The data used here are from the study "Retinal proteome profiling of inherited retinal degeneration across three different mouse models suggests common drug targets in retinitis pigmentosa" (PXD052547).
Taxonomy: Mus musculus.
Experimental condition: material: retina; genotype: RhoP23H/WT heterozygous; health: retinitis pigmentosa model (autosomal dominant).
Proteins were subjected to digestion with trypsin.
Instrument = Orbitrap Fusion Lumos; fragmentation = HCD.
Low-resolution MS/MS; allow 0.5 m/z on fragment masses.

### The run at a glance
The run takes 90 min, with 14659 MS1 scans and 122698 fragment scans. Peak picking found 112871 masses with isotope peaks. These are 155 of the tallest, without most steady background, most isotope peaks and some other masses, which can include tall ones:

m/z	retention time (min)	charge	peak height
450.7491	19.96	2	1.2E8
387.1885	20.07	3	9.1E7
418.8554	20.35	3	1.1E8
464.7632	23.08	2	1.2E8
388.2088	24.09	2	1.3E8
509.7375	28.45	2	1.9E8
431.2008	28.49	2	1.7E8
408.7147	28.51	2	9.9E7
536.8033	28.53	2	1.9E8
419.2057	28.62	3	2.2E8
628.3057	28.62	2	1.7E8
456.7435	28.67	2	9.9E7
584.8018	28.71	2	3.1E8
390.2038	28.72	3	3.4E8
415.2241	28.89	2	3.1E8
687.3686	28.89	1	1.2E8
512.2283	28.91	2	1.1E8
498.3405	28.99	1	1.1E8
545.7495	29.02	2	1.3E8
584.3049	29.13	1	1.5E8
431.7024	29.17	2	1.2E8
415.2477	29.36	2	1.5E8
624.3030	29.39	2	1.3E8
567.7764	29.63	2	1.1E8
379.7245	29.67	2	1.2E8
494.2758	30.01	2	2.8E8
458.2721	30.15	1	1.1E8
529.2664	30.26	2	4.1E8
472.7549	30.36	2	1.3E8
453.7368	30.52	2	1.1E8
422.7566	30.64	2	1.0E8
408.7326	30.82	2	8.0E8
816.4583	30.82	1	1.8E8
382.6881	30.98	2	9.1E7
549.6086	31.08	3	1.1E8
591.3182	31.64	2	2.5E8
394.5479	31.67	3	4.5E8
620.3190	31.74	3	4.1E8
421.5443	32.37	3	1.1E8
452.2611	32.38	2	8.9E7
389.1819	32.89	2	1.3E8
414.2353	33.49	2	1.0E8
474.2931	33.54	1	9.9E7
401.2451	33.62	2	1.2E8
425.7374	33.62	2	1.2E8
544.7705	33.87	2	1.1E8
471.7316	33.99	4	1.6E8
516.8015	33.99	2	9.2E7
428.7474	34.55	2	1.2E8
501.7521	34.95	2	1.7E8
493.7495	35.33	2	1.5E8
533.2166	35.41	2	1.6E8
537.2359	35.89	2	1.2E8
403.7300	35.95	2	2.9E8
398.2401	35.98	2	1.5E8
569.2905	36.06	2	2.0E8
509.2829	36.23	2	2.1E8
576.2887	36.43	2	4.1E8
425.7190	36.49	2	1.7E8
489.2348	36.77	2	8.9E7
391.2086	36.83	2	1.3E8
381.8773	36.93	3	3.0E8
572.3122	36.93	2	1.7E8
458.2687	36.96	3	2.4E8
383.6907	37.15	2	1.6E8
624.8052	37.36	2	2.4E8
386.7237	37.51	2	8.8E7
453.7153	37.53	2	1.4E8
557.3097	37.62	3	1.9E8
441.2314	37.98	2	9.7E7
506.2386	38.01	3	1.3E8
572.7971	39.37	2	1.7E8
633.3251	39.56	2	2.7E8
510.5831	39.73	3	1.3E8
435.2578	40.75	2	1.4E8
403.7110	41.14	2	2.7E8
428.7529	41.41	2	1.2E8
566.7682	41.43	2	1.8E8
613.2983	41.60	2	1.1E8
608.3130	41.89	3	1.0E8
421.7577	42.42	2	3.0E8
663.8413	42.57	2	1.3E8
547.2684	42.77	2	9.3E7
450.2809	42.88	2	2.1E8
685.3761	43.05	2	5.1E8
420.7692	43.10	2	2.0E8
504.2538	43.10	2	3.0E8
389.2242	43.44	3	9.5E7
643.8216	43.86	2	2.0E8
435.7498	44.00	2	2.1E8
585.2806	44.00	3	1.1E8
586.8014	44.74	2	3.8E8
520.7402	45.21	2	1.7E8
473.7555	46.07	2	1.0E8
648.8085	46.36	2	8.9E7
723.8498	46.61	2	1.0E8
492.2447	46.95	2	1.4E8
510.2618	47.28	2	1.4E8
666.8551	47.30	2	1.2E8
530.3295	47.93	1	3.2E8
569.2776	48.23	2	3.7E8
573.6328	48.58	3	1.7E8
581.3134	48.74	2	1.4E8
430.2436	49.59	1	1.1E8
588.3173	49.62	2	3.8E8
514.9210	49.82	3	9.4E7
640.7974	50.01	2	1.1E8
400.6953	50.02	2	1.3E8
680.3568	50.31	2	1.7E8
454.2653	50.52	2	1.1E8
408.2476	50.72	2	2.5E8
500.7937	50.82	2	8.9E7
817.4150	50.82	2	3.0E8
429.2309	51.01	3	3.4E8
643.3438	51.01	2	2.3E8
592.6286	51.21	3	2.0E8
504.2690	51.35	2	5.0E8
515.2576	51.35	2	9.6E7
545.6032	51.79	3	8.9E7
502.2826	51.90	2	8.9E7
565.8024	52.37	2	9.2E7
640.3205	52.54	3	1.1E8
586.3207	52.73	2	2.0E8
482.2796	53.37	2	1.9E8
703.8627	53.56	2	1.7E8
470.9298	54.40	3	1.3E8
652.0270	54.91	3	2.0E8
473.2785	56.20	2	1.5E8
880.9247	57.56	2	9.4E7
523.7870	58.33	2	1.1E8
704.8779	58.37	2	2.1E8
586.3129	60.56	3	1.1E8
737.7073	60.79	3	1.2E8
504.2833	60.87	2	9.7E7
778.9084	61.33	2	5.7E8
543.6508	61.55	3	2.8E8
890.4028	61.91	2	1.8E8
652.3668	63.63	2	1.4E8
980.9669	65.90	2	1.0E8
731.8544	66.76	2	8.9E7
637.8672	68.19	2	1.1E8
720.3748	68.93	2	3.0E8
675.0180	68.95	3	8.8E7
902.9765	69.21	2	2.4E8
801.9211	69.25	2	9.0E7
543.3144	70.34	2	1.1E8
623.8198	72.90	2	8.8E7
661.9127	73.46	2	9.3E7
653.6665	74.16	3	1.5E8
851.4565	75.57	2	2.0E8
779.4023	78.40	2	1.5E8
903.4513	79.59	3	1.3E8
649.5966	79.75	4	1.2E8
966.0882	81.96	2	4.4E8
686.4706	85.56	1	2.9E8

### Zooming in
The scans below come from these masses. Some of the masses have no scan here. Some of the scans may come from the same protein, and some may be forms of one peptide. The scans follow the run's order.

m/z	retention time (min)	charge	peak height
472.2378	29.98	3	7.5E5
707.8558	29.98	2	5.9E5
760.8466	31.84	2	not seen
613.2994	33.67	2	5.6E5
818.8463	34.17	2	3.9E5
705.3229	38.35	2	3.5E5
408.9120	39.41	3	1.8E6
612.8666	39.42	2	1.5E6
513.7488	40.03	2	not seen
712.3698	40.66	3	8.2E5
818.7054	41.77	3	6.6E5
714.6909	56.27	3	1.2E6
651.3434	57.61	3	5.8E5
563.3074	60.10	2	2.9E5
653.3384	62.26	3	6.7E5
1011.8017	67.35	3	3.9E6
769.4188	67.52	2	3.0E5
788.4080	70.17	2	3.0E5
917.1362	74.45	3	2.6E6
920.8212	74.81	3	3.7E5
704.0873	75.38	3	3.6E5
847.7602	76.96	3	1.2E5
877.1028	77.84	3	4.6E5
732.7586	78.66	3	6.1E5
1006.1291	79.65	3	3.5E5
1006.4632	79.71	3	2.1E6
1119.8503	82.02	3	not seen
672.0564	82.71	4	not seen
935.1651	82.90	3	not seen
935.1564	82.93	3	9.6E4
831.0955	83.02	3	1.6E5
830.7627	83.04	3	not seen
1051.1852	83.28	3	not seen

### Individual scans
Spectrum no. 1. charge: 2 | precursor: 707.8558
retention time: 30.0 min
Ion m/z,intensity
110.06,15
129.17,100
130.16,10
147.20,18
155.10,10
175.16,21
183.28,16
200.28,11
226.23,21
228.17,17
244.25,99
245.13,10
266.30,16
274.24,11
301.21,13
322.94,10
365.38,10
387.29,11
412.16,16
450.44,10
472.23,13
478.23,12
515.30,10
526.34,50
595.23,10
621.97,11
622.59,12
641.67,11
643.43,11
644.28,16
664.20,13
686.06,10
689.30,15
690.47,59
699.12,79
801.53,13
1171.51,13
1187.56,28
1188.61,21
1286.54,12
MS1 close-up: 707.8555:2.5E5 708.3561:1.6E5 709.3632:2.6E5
Likeliest peptide: KVGTEVC[+57.0215]N[+0.9840]GGPAPK - 99%
From: Rod cGMP-specific 3',5'-cyclic phosphodiesterase subunit beta (Pde6b, P23440)
Peak annotations:
y1 147.20
y2 244.25
y4 412.16
y6 526.34
y8 801.53
y12 1187.56
y13 1286.54
b2 228.17
b5 515.30
b12 1171.51
y1-H2O 129.17
y2-H2O 226.23
a2 200.28
precursor-H2O(2+) 699.12
y12+i 1188.61

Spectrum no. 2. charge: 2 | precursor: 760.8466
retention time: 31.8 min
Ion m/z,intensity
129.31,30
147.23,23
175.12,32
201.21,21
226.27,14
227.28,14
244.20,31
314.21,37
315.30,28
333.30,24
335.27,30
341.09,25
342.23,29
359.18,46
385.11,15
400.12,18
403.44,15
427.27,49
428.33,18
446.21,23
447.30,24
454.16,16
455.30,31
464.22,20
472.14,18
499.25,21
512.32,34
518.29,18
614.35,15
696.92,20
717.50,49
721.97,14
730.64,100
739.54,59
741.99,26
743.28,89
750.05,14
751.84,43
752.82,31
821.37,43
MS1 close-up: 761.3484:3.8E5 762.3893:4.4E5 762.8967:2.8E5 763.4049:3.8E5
Likeliest peptide: QDDLGK[+43.0058]GGNEESTK - 90%
From: Superoxide dismutase [Cu-Zn] (Sod1, P08228)
Peak annotations:
y1 147.23
y3 335.27
y4 464.22
y8 821.37
y13(2+) 696.92
b2 244.20
b3 359.18
b4 472.14
y4-H2O 446.21
y4-NH3 447.30
b2-H2O 226.27
b3-H2O 341.09
b3-NH3 342.23
b4-H2O 454.16
b4-NH3 455.30
b5-NH3 512.32
precursor-H2O(2+) 751.84

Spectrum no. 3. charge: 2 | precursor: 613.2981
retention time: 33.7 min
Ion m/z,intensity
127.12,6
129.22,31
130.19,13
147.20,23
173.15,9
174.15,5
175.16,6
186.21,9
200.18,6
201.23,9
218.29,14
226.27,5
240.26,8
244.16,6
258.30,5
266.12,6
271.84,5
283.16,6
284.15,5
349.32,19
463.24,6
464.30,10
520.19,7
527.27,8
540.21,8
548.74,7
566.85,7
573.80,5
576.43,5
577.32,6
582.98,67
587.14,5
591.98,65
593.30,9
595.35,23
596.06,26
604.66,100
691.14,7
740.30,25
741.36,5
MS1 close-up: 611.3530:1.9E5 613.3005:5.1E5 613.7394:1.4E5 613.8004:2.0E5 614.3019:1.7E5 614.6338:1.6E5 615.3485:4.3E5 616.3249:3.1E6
Likeliest peptide: EK[+43.0058]GKFEDMAK - 75%; else something unlisted - 25%
From: High mobility group protein B1 (Hmgb1, P63158), if the peptide is right
Peak annotations:
y1 147.20
y2 218.29
y3 349.32
y4 464.30
y5 593.30
y6 740.30
y1-H2O 129.22
y2-H2O 200.18
y2-NH3 201.23
b2-H2O 283.16
precursor-H2O(2+) 604.66
y6+i 741.36

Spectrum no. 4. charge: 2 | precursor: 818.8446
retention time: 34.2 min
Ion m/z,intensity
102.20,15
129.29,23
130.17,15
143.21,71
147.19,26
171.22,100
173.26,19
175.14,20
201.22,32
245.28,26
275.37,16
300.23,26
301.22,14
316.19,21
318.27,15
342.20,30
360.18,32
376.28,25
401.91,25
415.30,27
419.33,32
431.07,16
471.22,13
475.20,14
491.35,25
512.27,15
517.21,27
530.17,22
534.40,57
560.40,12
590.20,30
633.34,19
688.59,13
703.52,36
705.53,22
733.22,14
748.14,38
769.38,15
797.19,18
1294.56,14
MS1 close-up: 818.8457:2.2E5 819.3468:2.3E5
Likeliest peptide: VAEDDEDDDVDTK[+43.0058]K - 80%; else something unlisted - 20%
From: Prothymosin alpha (Ptma, P26350), if the peptide is right
Peak annotations:
y1 147.19
y2 318.27
y3 419.33
y4 534.40
y5 633.34
y13(2+) 769.38
b2 171.22
b3 300.23
b4 415.30
b5 530.17
b5-H2O 512.27
a2 143.21

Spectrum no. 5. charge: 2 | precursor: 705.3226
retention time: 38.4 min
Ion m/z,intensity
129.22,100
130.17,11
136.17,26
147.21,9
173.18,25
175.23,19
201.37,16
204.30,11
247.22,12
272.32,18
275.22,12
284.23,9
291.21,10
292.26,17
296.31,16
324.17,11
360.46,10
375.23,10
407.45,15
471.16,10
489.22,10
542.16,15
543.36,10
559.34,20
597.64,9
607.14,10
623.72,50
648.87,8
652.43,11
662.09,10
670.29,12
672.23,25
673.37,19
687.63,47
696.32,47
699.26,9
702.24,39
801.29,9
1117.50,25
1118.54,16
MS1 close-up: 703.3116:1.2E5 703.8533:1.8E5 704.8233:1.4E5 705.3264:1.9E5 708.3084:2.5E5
Likeliest peptide: YKDSNVC[+57.0215]YGFR as its M+1 isotope - 99%
From: Alpha-2-macroglobulin-P (A2m, Q6GQT1)
Peak annotations:
y1 175.23
y4 542.16
y5 702.24
y6 801.29
y9 1117.50
y9(2+) 559.34
y10(2+) 623.72
b2 292.26
b3 407.45
b2-NH3 275.22
y9+i 1118.54

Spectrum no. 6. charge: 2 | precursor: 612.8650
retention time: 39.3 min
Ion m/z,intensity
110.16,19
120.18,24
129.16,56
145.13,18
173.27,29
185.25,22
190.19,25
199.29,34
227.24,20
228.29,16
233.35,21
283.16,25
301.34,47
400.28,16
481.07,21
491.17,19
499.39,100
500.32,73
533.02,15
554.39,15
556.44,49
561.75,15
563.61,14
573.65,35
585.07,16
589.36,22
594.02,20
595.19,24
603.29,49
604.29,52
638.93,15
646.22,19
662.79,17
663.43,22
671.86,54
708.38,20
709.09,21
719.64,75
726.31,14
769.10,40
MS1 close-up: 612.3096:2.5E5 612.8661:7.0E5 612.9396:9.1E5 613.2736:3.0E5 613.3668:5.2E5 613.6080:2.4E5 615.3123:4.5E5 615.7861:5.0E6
Likeliest peptide: ILKEELPGPTK - 90%
From: Rod cGMP-specific 3',5'-cyclic phosphodiesterase subunit beta (Pde6b, P23440)
Peak annotations:
y5 499.39
y10(2+) 556.44
b2 227.24
b6 726.31
y1-H2O 129.16
b6-H2O 708.38
a2 199.29
precursor-H2O(2+) 604.29

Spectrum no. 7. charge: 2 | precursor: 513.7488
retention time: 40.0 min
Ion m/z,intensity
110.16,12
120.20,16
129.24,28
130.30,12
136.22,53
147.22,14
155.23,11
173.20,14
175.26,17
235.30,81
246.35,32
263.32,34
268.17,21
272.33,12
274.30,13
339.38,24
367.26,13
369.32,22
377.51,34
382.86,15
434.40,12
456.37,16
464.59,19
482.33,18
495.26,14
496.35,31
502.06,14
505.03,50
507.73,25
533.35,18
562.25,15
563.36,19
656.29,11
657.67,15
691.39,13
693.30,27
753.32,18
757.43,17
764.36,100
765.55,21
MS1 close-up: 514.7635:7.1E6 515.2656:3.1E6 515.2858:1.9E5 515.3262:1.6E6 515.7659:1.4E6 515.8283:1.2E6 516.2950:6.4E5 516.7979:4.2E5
Likeliest peptide: YVAC[+57.0215]VC[+57.0215]VR - 99%
From: Leucine-rich repeat, immunoglobulin-like domain and transmembrane domain-containing protein 1 (Lrit1, Q8K099)
Peak annotations:
y1 175.26
y2 274.30
y3 434.40
y4 533.35
y5 693.30
y6 764.36
y6(2+) 382.86
b2 263.32
b6 753.32
a2 235.30
precursor-H2O(2+) 505.03
y6+i 765.55

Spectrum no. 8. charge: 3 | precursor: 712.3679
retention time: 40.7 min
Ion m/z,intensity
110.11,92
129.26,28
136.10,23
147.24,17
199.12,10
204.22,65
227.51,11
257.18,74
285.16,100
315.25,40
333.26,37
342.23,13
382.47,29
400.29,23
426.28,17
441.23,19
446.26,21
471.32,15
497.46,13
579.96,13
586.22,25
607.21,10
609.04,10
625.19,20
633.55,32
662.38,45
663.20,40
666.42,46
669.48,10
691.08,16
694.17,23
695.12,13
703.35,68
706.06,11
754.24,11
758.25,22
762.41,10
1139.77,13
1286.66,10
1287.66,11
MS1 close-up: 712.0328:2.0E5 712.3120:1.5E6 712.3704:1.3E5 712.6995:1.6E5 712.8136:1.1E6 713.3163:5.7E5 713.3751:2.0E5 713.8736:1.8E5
Likeliest peptide: none found

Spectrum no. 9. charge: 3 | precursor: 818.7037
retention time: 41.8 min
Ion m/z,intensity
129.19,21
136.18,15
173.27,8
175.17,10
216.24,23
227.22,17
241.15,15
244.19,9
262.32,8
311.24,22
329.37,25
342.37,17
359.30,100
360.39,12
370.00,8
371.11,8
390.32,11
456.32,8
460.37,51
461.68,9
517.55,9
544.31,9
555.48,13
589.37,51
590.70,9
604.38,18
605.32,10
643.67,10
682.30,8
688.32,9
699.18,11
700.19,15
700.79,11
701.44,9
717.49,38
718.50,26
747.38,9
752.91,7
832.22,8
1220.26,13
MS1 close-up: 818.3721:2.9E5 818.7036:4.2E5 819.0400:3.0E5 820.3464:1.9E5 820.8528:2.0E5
Likeliest peptide: SKLPEYSQTAEEEEDQETPSR as its M+1 isotope - 85%; else something unlisted - 15%
From: Apoptotic chromatin condensation inducer in the nucleus (Acin1, Q9JIX8)
Peak annotations:
y1 175.17
y2 262.32
y3 359.30
y4 460.37
y5 589.37
y6 717.49
b2 216.24
b3 329.37
b5 555.48
b12(2+) 682.30
y2-H2O 244.19
y3-NH3 342.37
b3-H2O 311.24
b10-H2O(2+) 544.31
immonium Y 136.18
y3+i 360.39

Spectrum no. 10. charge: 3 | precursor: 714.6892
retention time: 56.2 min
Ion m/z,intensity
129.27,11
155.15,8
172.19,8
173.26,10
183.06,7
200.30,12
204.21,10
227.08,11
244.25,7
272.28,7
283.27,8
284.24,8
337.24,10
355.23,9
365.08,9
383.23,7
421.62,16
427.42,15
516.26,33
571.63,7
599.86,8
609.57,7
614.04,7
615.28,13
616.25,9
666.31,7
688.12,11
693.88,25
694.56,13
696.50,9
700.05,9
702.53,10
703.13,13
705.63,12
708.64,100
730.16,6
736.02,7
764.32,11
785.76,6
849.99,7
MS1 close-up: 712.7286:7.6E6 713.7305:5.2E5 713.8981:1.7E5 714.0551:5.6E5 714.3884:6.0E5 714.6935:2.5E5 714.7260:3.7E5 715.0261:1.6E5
Likeliest peptide: KANIPIM[+15.9949]DTGEN[+0.9840]PEVPFPR - 45%; else KAN[+0.9840]IPIM[+15.9949]DTGENPEVPFPR - 10%; else something unlisted - 45%
From: V-type proton ATPase 116 kDa subunit a 1 (Atp6v0a1, Q9Z1G4), if the peptide is right
Peak annotations, assuming the first:
y2 272.28
y4 516.26
y5 615.28
y7(2+) 421.62
y10(2+) 571.63
b2 200.30
b4 427.42
b13(2+) 700.05
b14(2+) 764.32
b2-NH3 183.06
a2 172.19
precursor-H2O(3+) 708.64

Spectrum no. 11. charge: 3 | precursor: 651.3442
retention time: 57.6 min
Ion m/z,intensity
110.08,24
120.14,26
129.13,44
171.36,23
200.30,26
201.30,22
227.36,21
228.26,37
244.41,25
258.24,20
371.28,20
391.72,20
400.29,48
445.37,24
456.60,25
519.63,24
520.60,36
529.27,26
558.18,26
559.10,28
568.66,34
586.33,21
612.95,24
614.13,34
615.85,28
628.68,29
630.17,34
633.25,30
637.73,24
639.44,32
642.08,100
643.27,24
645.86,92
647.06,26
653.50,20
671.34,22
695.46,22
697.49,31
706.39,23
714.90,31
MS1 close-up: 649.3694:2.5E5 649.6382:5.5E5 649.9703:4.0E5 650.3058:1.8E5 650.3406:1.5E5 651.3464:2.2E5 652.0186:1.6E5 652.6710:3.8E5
Likeliest peptide: DRDHFQLGSLSHLLNAK as its M+1 isotope - 90%
From: AP-3 complex subunit beta-2 (Ap3b2, Q9JME5)
Peak annotations:
y4 445.37
y5 558.18
y6 695.46
y10(2+) 520.60
y16(3+) 612.95
b5 671.34
b6(2+) 400.29
b11(2+) 628.68
b12(2+) 697.49
y1-H2O 129.13
immonium H 110.08
immonium F 120.14

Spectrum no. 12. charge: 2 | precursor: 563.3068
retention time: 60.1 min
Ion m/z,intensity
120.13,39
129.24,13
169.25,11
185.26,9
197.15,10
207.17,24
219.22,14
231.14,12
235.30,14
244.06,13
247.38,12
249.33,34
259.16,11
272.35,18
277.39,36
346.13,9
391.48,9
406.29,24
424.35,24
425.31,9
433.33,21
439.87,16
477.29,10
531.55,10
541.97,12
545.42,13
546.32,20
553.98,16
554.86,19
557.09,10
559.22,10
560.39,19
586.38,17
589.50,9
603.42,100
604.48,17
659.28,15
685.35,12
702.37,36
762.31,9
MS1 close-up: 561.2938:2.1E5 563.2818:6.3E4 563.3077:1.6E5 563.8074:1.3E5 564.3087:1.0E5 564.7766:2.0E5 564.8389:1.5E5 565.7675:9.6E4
Likeliest peptide: EFFVGLSK[+43.0058]R - 90%
From: N(G),N(G)-dimethylarginine dimethylaminohydrolase 1 (Ddah1, Q9CWS0)
Peak annotations:
y2 346.13
y3 433.33
y4 546.32
y5 603.42
y6 702.37
b2 277.39
b3 424.35
y5-NH3 586.38
b2-H2O 259.16
b3-H2O 406.29
a2 249.33
immonium F 120.13
b3+i 425.31
y5+i 604.48

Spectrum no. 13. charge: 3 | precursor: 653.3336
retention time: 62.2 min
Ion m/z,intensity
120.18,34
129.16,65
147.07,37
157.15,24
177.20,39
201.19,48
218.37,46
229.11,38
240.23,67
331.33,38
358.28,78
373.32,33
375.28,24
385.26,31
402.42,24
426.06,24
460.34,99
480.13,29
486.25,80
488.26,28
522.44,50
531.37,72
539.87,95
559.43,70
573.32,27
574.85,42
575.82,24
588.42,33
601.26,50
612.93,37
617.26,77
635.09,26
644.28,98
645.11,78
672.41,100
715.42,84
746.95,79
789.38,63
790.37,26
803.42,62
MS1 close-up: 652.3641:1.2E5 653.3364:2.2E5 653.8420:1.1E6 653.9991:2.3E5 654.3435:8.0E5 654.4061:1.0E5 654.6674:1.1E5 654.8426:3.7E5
Likeliest peptide: DLEQQLTDGQIAANEALK as its M+1 isotope - 80%; else something unlisted - 20%
From: Centriolin (Cntrl, A2AL36), if the peptide is right
Peak annotations:
y1 147.07
y3 331.33
y4 460.34
y13(2+) 672.41
b2 229.11
b3 358.28
b4 486.25
y1-H2O 129.16
a2 201.19

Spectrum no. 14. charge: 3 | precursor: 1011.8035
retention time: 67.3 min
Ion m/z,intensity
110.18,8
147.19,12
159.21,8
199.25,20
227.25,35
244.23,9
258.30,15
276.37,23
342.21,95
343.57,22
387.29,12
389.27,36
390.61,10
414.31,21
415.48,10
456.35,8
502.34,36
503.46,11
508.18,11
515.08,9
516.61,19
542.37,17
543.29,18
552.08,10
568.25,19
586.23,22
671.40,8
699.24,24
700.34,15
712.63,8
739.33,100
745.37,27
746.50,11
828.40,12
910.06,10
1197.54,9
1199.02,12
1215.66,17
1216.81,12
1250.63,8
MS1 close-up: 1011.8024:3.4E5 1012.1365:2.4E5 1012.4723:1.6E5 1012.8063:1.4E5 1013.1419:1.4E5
Likeliest peptide: YLHTALESVSNPEDPEC[+57.0215]ESEGWLLEK as its M+1 isotope - 85%; else something unlisted - 15%
From: Peripherin-2 (Prph2, P15499)
Peak annotations:
y1 147.19
y2 276.37
y3 389.27
y4 502.34
y6 745.37
y10 1250.63
y12(2+) 739.33
b3 414.31
b5 586.23
b6 699.24
b7 828.40
b9(2+) 508.18
b11 1215.66
b5-H2O 568.25
b11-H2O 1197.54
b13-H2O(2+) 712.63
b4(2+) or y2-H2O 258.30
y5-NH3 or a6 671.40
immonium H 110.18
immonium W 159.21
y4+i 503.46
y6+i 746.50
b11+i 1216.81

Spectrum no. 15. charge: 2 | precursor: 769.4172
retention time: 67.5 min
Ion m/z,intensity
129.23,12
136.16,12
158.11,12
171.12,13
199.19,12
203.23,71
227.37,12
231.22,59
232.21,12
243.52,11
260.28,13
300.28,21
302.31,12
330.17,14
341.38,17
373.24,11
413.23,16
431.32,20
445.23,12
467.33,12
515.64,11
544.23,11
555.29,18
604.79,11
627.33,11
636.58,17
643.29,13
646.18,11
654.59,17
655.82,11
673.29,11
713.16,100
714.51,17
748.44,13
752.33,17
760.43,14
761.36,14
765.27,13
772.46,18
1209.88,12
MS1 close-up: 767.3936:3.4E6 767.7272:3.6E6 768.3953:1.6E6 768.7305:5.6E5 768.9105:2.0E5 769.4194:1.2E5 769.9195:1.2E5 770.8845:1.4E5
Likeliest peptide: MVVDSAYEVIK[+43.0058]LK - 85%; else something unlisted - 15%
From: L-lactate dehydrogenase B chain (Ldhb, P16125)
Peak annotations:
y2 260.28
y3 431.32
y4 544.23
y5 643.29
y6 772.46
y10(2+) 604.79
y11(2+) 654.59
b2 231.22
b3 330.17
b4 445.23
y1-H2O 129.23
y3-H2O 413.23
b7-H2O 748.44
a2 203.23
a3 302.31
precursor-H2O(2+) 760.43
immonium Y 136.16

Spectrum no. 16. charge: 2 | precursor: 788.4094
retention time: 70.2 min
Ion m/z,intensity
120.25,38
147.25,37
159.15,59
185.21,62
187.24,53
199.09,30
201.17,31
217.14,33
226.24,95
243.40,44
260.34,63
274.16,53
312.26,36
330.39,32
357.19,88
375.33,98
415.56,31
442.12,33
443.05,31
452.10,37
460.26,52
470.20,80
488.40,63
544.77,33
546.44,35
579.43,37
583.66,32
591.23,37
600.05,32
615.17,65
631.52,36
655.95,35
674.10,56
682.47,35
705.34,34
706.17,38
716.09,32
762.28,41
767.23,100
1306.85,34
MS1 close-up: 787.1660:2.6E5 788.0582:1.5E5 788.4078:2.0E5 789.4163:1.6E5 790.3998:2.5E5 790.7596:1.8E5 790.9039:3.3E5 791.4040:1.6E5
Likeliest peptide: SADTLWDIQK[+43.0058]DLK - 75%; else SADTLWDIQKDLK[+43.0058] - 15%
From: L-lactate dehydrogenase B chain (Ldhb, P16125)
Peak annotations, assuming the first:
y1 147.25
y2 260.34
y3 375.33
y4 546.44
y7(2+) 452.10
b3 274.16
b5 488.40

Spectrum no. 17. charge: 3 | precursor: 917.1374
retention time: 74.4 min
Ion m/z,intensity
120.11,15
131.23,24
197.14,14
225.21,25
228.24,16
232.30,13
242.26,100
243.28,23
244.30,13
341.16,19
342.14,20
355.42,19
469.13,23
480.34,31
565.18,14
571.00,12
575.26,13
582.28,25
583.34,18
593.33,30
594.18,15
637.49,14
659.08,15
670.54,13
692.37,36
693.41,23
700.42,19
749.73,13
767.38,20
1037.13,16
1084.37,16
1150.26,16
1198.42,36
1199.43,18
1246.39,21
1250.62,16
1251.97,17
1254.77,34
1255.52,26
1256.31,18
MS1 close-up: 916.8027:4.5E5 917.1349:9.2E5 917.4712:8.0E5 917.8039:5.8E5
Likeliest peptide: LQLNIVEMKDENATLDGGDVLFTGR as its M+1 isotope - 80%; else something unlisted - 20%
From: N(G),N(G)-dimethylarginine dimethylaminohydrolase 1 (Ddah1, Q9CWS0), if the peptide is right
Peak annotations:
y2 232.30
y4 480.34
y5 593.33
y6 692.37
y12 1250.62
y20(2+) 1084.37
b2 242.26
b3 355.42
b4 469.13
b5 582.28
b13(2+) 749.73
b2-NH3 225.21
y5-H2O or y11(2+) 575.26
immonium F 120.11
y5+i 594.18

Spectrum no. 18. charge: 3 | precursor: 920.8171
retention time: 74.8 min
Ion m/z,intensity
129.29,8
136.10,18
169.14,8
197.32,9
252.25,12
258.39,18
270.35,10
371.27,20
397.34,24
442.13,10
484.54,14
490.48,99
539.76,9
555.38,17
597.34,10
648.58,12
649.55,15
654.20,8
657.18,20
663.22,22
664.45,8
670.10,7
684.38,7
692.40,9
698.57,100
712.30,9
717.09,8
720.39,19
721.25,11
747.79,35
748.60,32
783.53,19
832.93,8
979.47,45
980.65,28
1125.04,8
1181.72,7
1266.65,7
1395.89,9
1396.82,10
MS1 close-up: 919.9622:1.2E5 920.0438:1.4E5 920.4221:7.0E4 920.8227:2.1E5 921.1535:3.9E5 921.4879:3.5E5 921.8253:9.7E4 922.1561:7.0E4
Likeliest peptide: GAEILADTFKDYAVSTVPVADSLHLK - 99%
From: N(G),N(G)-dimethylarginine dimethylaminohydrolase 1 (Ddah1, Q9CWS0)
Peak annotations:
y3 397.34
y5 597.34
y6 712.30
y7 783.53
y8(2+) 442.13
y9 979.47
y9(2+) 490.48
y10(2+) 539.76
y12 1266.65
b3 258.39
b4 371.27
b5 484.54
b6 555.38
b12(2+) 663.22
b13 1395.89
b13(2+) 698.57
b14(2+) 747.79
b16-H2O(2+) 832.93
b2 or y1-H2O 129.29
immonium Y 136.10
y9+i 980.65

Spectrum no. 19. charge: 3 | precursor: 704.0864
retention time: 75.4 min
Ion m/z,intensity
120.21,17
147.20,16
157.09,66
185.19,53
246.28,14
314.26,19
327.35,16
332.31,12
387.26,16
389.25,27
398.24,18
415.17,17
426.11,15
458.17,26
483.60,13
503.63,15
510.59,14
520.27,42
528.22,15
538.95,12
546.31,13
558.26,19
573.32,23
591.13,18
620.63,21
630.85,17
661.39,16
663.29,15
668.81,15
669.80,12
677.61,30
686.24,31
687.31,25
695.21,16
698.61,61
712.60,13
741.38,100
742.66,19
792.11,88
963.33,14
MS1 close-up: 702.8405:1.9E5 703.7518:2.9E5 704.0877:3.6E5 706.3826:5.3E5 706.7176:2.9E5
Likeliest peptide: ALETLTGALFQ[+0.9840]RPPLIAAVK - 50%; else ALETLTGALFQRPPLIAAVK as its M+1 isotope - 5%; else something unlisted - 45%
From: H/ACA ribonucleoprotein complex subunit DKC1 (Dkc1, Q9ESX5), if the peptide is right
Peak annotations, assuming the first:
y1 147.20
y2 246.28
y12(2+) 677.61
y14(2+) 741.38
y15(2+) 792.11
b2 185.19
b3 314.26
b4 415.17
a2 157.09
a4 387.26
immonium F 120.21

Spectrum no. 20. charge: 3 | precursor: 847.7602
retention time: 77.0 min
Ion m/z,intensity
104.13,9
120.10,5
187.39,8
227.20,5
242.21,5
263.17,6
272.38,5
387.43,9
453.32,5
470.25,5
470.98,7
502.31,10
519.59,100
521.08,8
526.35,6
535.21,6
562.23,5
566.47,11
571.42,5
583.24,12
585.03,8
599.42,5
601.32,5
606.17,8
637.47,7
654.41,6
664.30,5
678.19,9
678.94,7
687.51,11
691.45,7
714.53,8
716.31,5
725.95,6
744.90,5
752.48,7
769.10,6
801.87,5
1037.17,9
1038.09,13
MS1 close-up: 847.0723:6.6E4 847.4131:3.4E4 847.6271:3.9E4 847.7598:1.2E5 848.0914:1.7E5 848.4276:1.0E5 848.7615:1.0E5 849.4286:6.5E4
Likeliest peptide: QLNNLADSTEEGTMPPELVDVIR - 99%
From: Guanine nucleotide-binding protein G(t) subunit alpha-2 (Gnat2, P50149)
Peak annotations:
y3 387.43
y4 502.31
y5 601.32
y6 714.53
y8(2+) 470.98
y9(2+) 519.59
y10(2+) 585.03
b2 242.21
b4 470.25
b5 583.24
b6 654.41
b13(2+) 687.51
b4-NH3 453.32
b5-NH3 566.47
b7-NH3 752.48
b11-H2O(2+) 599.42
b13-H2O(2+) 678.19
immonium M 104.13

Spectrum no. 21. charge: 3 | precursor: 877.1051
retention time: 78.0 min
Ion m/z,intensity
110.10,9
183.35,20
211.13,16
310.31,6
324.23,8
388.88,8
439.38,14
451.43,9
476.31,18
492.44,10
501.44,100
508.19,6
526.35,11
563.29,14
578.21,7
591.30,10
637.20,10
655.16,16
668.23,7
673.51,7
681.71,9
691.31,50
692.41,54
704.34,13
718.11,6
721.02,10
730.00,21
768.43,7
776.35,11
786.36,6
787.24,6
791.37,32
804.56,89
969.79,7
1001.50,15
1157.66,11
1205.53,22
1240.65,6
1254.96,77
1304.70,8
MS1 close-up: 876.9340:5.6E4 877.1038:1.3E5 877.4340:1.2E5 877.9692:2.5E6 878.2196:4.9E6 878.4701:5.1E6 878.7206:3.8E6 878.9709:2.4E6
Likeliest peptide: GSTAGGC[+57.0215]RNYPATFWVNPQFKIR as its M+2 isotope - 35%; else something unlisted - 65%
From: Calpain-1 catalytic subunit (Capn1, O35350), if the peptide is right
Peak annotations:
y4 563.29
y5 691.31
y8 1001.50
y8(2+) 501.44
y10(2+) 668.23
y11(2+) 718.11
b7 591.30
b14(2+) 721.02

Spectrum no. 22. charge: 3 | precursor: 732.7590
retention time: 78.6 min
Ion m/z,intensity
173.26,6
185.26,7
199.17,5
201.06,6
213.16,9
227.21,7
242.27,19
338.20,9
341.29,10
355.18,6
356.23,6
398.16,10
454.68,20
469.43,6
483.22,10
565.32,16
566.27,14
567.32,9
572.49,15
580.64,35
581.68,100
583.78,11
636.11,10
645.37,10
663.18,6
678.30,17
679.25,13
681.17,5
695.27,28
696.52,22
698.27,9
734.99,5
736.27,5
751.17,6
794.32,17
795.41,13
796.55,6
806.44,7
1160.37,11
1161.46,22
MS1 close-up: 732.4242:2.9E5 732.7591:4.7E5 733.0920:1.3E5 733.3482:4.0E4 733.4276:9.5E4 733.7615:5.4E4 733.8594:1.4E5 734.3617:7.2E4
Likeliest peptide: VLQQLLVLQPEQQLNIYR as its M+1 isotope - 65%; else VLQQ[+0.9840]LLVLQPEQQLNIYR - 10%; else something unlisted - 25%
From: Phosphatidate cytidylyltransferase 1 (Cds1, P98191), if the peptide is right
Peak annotations, assuming the first:
y2 338.20
y4 565.32
y5 678.30
y6 806.44
y9 1160.37
y9(2+) 580.64
b2 213.16
b3 341.29
b4 469.43
b7 794.32
a2 185.26
b6 or b12(2+) 695.27

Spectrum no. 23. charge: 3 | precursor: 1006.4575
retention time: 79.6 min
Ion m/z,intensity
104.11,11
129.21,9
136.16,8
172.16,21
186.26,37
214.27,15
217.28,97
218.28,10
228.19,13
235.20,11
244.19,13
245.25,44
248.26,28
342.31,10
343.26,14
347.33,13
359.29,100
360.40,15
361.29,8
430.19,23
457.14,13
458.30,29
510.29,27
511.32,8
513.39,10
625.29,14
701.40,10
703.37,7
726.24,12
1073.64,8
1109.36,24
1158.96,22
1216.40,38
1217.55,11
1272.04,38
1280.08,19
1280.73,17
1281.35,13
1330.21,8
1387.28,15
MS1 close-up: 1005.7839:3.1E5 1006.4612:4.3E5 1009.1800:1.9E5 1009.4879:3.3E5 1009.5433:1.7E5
Likeliest peptide: none found

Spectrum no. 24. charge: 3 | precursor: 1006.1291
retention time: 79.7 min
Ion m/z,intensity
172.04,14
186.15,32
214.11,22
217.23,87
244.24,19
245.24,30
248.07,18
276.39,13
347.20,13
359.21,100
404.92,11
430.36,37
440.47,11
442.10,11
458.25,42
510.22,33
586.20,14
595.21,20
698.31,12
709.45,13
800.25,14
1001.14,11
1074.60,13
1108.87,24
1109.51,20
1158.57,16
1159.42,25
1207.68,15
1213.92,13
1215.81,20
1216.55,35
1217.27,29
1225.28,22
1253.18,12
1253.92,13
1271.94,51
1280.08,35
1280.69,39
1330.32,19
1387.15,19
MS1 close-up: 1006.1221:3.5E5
Likeliest peptide: MINVQDVAEC[+57.0215]PHFSSFADELTDYVTK - 90%
From: Rod cGMP-specific 3',5'-cyclic phosphodiesterase subunit beta (Pde6b, P23440)
Peak annotations:
y2 248.07
y3 347.20
y4 510.22
y19(2+) 1108.87
y20(2+) 1158.57
y21(2+) 1215.81
y22(2+) 1280.08
b2 245.24
b3 359.21
b4 458.25
b5 586.20
b7 800.25
b22(2+) 1253.92
y6-NH3 709.45
a2 217.23

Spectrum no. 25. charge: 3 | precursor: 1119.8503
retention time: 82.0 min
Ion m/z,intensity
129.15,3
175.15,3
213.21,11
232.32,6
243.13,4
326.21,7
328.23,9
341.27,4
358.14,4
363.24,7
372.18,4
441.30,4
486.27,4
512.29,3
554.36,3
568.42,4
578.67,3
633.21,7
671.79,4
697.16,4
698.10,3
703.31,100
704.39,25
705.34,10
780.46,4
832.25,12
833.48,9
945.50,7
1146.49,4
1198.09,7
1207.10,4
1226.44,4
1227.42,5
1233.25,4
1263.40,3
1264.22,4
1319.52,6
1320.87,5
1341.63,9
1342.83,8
Likeliest peptide: KTQQFFDEMADPDLLEESSSLLEPNEMGR as its M+1 isotope - 75%; else something unlisted - 25%
From: a variant or close relative of V-type proton ATPase 116 kDa subunit a 1 (Atp6v0a1, Q9Z1G4), if the peptide is right
Peak annotations:
y1 175.15
y3 363.24
y6 703.31
y7 832.25
y8 945.50
y12 1319.52
b3 358.14
b4 486.27
b5 633.21
b6 780.46
b10 1226.44
b11 1341.63
b22(2+) 1263.40
b2-NH3 213.21
b3-NH3 341.27
y6+i 704.39
b11+i 1342.83

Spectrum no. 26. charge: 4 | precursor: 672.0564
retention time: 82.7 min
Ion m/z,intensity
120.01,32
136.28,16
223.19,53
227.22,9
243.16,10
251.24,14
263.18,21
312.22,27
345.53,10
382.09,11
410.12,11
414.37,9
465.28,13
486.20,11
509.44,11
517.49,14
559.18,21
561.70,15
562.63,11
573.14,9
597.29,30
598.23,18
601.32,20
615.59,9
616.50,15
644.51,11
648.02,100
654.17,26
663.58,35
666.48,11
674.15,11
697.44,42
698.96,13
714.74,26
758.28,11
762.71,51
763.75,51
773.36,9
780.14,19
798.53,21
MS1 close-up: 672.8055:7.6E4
Likeliest peptide: SYYTDLEAFAMVTAGLC[+57.0215]HDIDHR - 90%
From: Rod cGMP-specific 3',5'-cyclic phosphodiesterase subunit beta (Pde6b, P23440)
Peak annotations:
y2 312.22
y10(2+) 597.29
y11(2+) 648.02
y12(2+) 697.44
y13(2+) 762.71
y14(2+) 798.53
y20(3+) 758.28
b2 251.24
y3-NH3 410.12
b14-H2O(2+) 773.36
a2 223.19
immonium F 120.01
immonium Y 136.28

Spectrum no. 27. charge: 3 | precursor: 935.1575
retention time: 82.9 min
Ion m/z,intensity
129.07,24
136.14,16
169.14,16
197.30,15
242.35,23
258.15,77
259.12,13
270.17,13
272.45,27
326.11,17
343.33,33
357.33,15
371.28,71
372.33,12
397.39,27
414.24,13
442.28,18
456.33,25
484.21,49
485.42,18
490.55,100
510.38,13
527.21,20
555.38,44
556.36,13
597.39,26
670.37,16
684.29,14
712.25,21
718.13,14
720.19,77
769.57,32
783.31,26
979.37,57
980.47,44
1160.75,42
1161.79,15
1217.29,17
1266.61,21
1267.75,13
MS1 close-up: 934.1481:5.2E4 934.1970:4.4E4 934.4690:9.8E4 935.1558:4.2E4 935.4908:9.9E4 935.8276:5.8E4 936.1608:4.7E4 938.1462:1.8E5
Likeliest peptide: GAEILADTFK[+43.0058]DYAVSTVPVADSLHLK - 45%; else something unlisted - 55%
From: N(G),N(G)-dimethylarginine dimethylaminohydrolase 1 (Ddah1, Q9CWS0), if the peptide is right
Peak annotations:
y3 397.39
y4 510.38
y5 597.39
y7 783.31
y9 979.37
y9(2+) 490.55
y12 1266.61
y21(2+) 1160.75
y22(2+) 1217.29
b2 129.07
b3 258.15
b4 371.28
b5 484.21
b6 555.38
b7 670.37
b12(2+) 684.29
b13(2+) 720.19
b14(2+) 769.57
a5 or y13(3+) 456.33
y6 or y19(3+) 712.25
immonium Y 136.14
b4+i 372.33
b6+i 556.36
y9+i 980.47
y12+i 1267.75

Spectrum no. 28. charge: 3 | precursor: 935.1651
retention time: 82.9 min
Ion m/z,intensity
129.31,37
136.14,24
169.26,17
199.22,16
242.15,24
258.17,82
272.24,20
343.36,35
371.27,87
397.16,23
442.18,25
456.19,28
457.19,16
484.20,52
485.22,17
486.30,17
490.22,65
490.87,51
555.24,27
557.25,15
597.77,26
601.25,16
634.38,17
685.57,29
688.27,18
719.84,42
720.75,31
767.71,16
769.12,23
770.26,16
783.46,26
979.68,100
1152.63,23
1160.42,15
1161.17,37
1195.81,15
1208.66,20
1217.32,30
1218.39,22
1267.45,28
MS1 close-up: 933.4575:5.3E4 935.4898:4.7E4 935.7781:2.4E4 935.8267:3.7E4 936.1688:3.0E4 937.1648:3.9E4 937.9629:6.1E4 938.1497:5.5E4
Likeliest peptide: unidentified

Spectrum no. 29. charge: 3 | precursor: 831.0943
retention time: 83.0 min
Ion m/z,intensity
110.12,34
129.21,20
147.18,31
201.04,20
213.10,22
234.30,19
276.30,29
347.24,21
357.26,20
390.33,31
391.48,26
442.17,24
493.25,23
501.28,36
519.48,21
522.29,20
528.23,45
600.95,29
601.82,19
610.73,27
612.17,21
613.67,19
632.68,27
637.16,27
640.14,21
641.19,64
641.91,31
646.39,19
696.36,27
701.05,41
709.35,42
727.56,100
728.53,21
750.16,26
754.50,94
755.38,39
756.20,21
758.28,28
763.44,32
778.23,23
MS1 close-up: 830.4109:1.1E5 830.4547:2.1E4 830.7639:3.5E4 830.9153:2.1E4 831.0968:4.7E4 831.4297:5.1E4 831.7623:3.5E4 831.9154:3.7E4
Likeliest peptide: NFEHLIPDAPELIHDFLVNEK as its M+1 isotope - 75%; else NFEHLIPDAPELIHDFLVN[+0.9840]EK - 10%; else something unlisted - 15%
From: Coatomer subunit beta (Copb1, Q9JIF7)
Peak annotations, assuming the first:
y1 147.18
y2 276.30
y3 390.33
y8(2+) 501.28
y12(2+) 727.56
y18(3+) 701.05
b4 528.23
b5 641.19
b6 754.50
b9(2+) 519.48
b11(2+) 632.68
y1-H2O 129.21
a2 234.30
immonium H 110.12
b6+i 755.38

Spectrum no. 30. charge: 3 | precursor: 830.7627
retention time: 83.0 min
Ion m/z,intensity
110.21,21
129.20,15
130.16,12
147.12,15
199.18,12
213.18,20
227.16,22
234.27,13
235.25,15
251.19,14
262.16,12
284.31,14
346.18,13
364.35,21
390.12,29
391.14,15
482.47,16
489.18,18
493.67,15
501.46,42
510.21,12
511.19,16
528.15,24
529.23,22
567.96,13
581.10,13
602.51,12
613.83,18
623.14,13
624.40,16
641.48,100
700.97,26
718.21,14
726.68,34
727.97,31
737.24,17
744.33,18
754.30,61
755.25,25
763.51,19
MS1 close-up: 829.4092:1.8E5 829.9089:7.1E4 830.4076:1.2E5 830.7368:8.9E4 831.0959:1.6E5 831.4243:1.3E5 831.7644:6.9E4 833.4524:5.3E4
Likeliest peptide: NFEHLIPDAPELIHDFLVNEK - 99%
From: Coatomer subunit beta (Copb1, Q9JIF7)
Peak annotations:
y1 147.12
y3 390.12
y4 489.18
y8(2+) 501.46
b2 262.16
b4 528.15
b6 754.30
b10(2+) 567.96
b5-H2O or b11-H2O(2+) 623.14
y18(3+) or b18(3+) 700.97
b6+i 755.25

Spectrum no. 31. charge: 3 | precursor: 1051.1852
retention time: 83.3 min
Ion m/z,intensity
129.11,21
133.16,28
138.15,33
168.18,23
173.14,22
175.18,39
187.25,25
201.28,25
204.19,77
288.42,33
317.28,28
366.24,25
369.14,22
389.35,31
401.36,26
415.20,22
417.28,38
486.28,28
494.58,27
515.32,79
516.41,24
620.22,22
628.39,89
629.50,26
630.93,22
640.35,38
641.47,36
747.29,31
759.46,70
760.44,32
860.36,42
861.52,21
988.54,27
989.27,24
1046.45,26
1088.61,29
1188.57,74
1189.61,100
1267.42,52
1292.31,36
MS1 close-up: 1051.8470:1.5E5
Likeliest peptide: LDC[+57.0215]C[+57.0215]AGQDSLEKQEESITVQTMINILR - 90%
From: Secernin-1 (Scrn1, Q9CZC8)
Peak annotations:
y1 175.18
y2 288.42
y3 401.36
y4 515.32
y5 628.39
y6 759.46
y7 860.36
y8 988.54
y10 1188.57
b3 389.35
b5 620.22
b9-H2O 989.27
y3(2+) or a2 201.28
y4+i 516.41
y5+i 629.50
y6+i 760.44
y7+i 861.52

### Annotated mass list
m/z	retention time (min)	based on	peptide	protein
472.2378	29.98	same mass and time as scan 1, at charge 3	KVGTEVC[+57.0215]N[+0.9840]GGPAPK	Pde6b
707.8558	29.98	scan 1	KVGTEVC[+57.0215]N[+0.9840]GGPAPK	Pde6b
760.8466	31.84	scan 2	QDDLGK[+43.0058]GGNEESTK	Sod1
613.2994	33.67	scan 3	EK[+43.0058]GKFEDMAK (uncertain)	Hmgb1, if the peptide is right
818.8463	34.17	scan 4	VAEDDEDDDVDTK[+43.0058]K (uncertain)	Ptma, if the peptide is right
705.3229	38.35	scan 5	YKDSNVC[+57.0215]YGFR as its M+1 isotope	A2m
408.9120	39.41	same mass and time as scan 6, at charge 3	ILKEELPGPTK	Pde6b
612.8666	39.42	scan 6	ILKEELPGPTK	Pde6b
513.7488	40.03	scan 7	YVAC[+57.0215]VC[+57.0215]VR	Lrit1
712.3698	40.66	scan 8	no label	-
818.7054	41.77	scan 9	SKLPEYSQTAEEEEDQETPSR as its M+1 isotope	Acin1
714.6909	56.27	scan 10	KANIPIM[+15.9949]DTGEN[+0.9840]PEVPFPR (only a guess)	Atp6v0a1, if the peptide is right
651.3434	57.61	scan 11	DRDHFQLGSLSHLLNAK as its M+1 isotope	Ap3b2
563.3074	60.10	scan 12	EFFVGLSK[+43.0058]R	Ddah1
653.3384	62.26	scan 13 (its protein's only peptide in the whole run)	DLEQQLTDGQIAANEALK as its M+1 isotope (uncertain)	Cntrl, if the peptide is right (rests on one peptide)
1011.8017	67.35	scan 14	YLHTALESVSNPEDPEC[+57.0215]ESEGWLLEK as its M+1 isotope	Prph2
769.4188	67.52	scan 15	MVVDSAYEVIK[+43.0058]LK	Ldhb
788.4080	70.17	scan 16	SADTLWDIQK[+43.0058]DLK (site uncertain)	Ldhb
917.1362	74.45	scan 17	LQLNIVEMKDENATLDGGDVLFTGR as its M+1 isotope (uncertain)	Ddah1, if the peptide is right
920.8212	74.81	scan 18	GAEILADTFKDYAVSTVPVADSLHLK	Ddah1
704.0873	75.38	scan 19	ALETLTGALFQ[+0.9840]RPPLIAAVK (only a guess)	Dkc1, if the peptide is right
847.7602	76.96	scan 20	QLNNLADSTEEGTMPPELVDVIR	Gnat2
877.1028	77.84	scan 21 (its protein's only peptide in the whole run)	GSTAGGC[+57.0215]RNYPATFWVNPQFKIR as its M+2 isotope (only a guess)	Capn1, if the peptide is right (rests on one peptide)
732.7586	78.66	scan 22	VLQQLLVLQPEQQLNIYR as its M+1 isotope (uncertain)	Cds1, if the peptide is right
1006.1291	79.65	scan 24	MINVQDVAEC[+57.0215]PHFSSFADELTDYVTK	Pde6b
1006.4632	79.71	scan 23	no label	-
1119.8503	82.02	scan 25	KTQQFFDEMADPDLLEESSSLLEPNEMGR as its M+1 isotope (uncertain)	a variant or close relative of Atp6v0a1, if the peptide is right
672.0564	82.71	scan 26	SYYTDLEAFAMVTAGLC[+57.0215]HDIDHR	Pde6b
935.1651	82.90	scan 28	no label	-
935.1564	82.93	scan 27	GAEILADTFK[+43.0058]DYAVSTVPVADSLHLK (only a guess)	Ddah1, if the peptide is right
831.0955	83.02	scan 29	NFEHLIPDAPELIHDFLVNEK as its M+1 isotope (uncertain)	Copb1
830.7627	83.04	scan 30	NFEHLIPDAPELIHDFLVNEK	Copb1
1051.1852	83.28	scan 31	LDC[+57.0215]C[+57.0215]AGQDSLEKQEESITVQTMINILR	Scrn1

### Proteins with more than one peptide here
- Scans 1, 6, 24 and 26: 4 peptides of Rod cGMP-specific 3',5'-cyclic phosphodiesterase subunit beta (Pde6b, P23440). These scans cover residues 148-173, 488-498, 580-602 and 836-849 of its 856 residues.
- Scans 12 and 18: 2 peptides of N(G),N(G)-dimethylarginine dimethylaminohydrolase 1 (Ddah1, Q9CWS0). These scans cover residues 137-145 and 150-175 of its 285 residues. Scans 17 and 27 may belong here too.
- Scans 15 and 16: 2 peptides of L-lactate dehydrogenase B chain (Ldhb, P16125). These scans cover residues 234-246 and 320-332 of its 334 residues.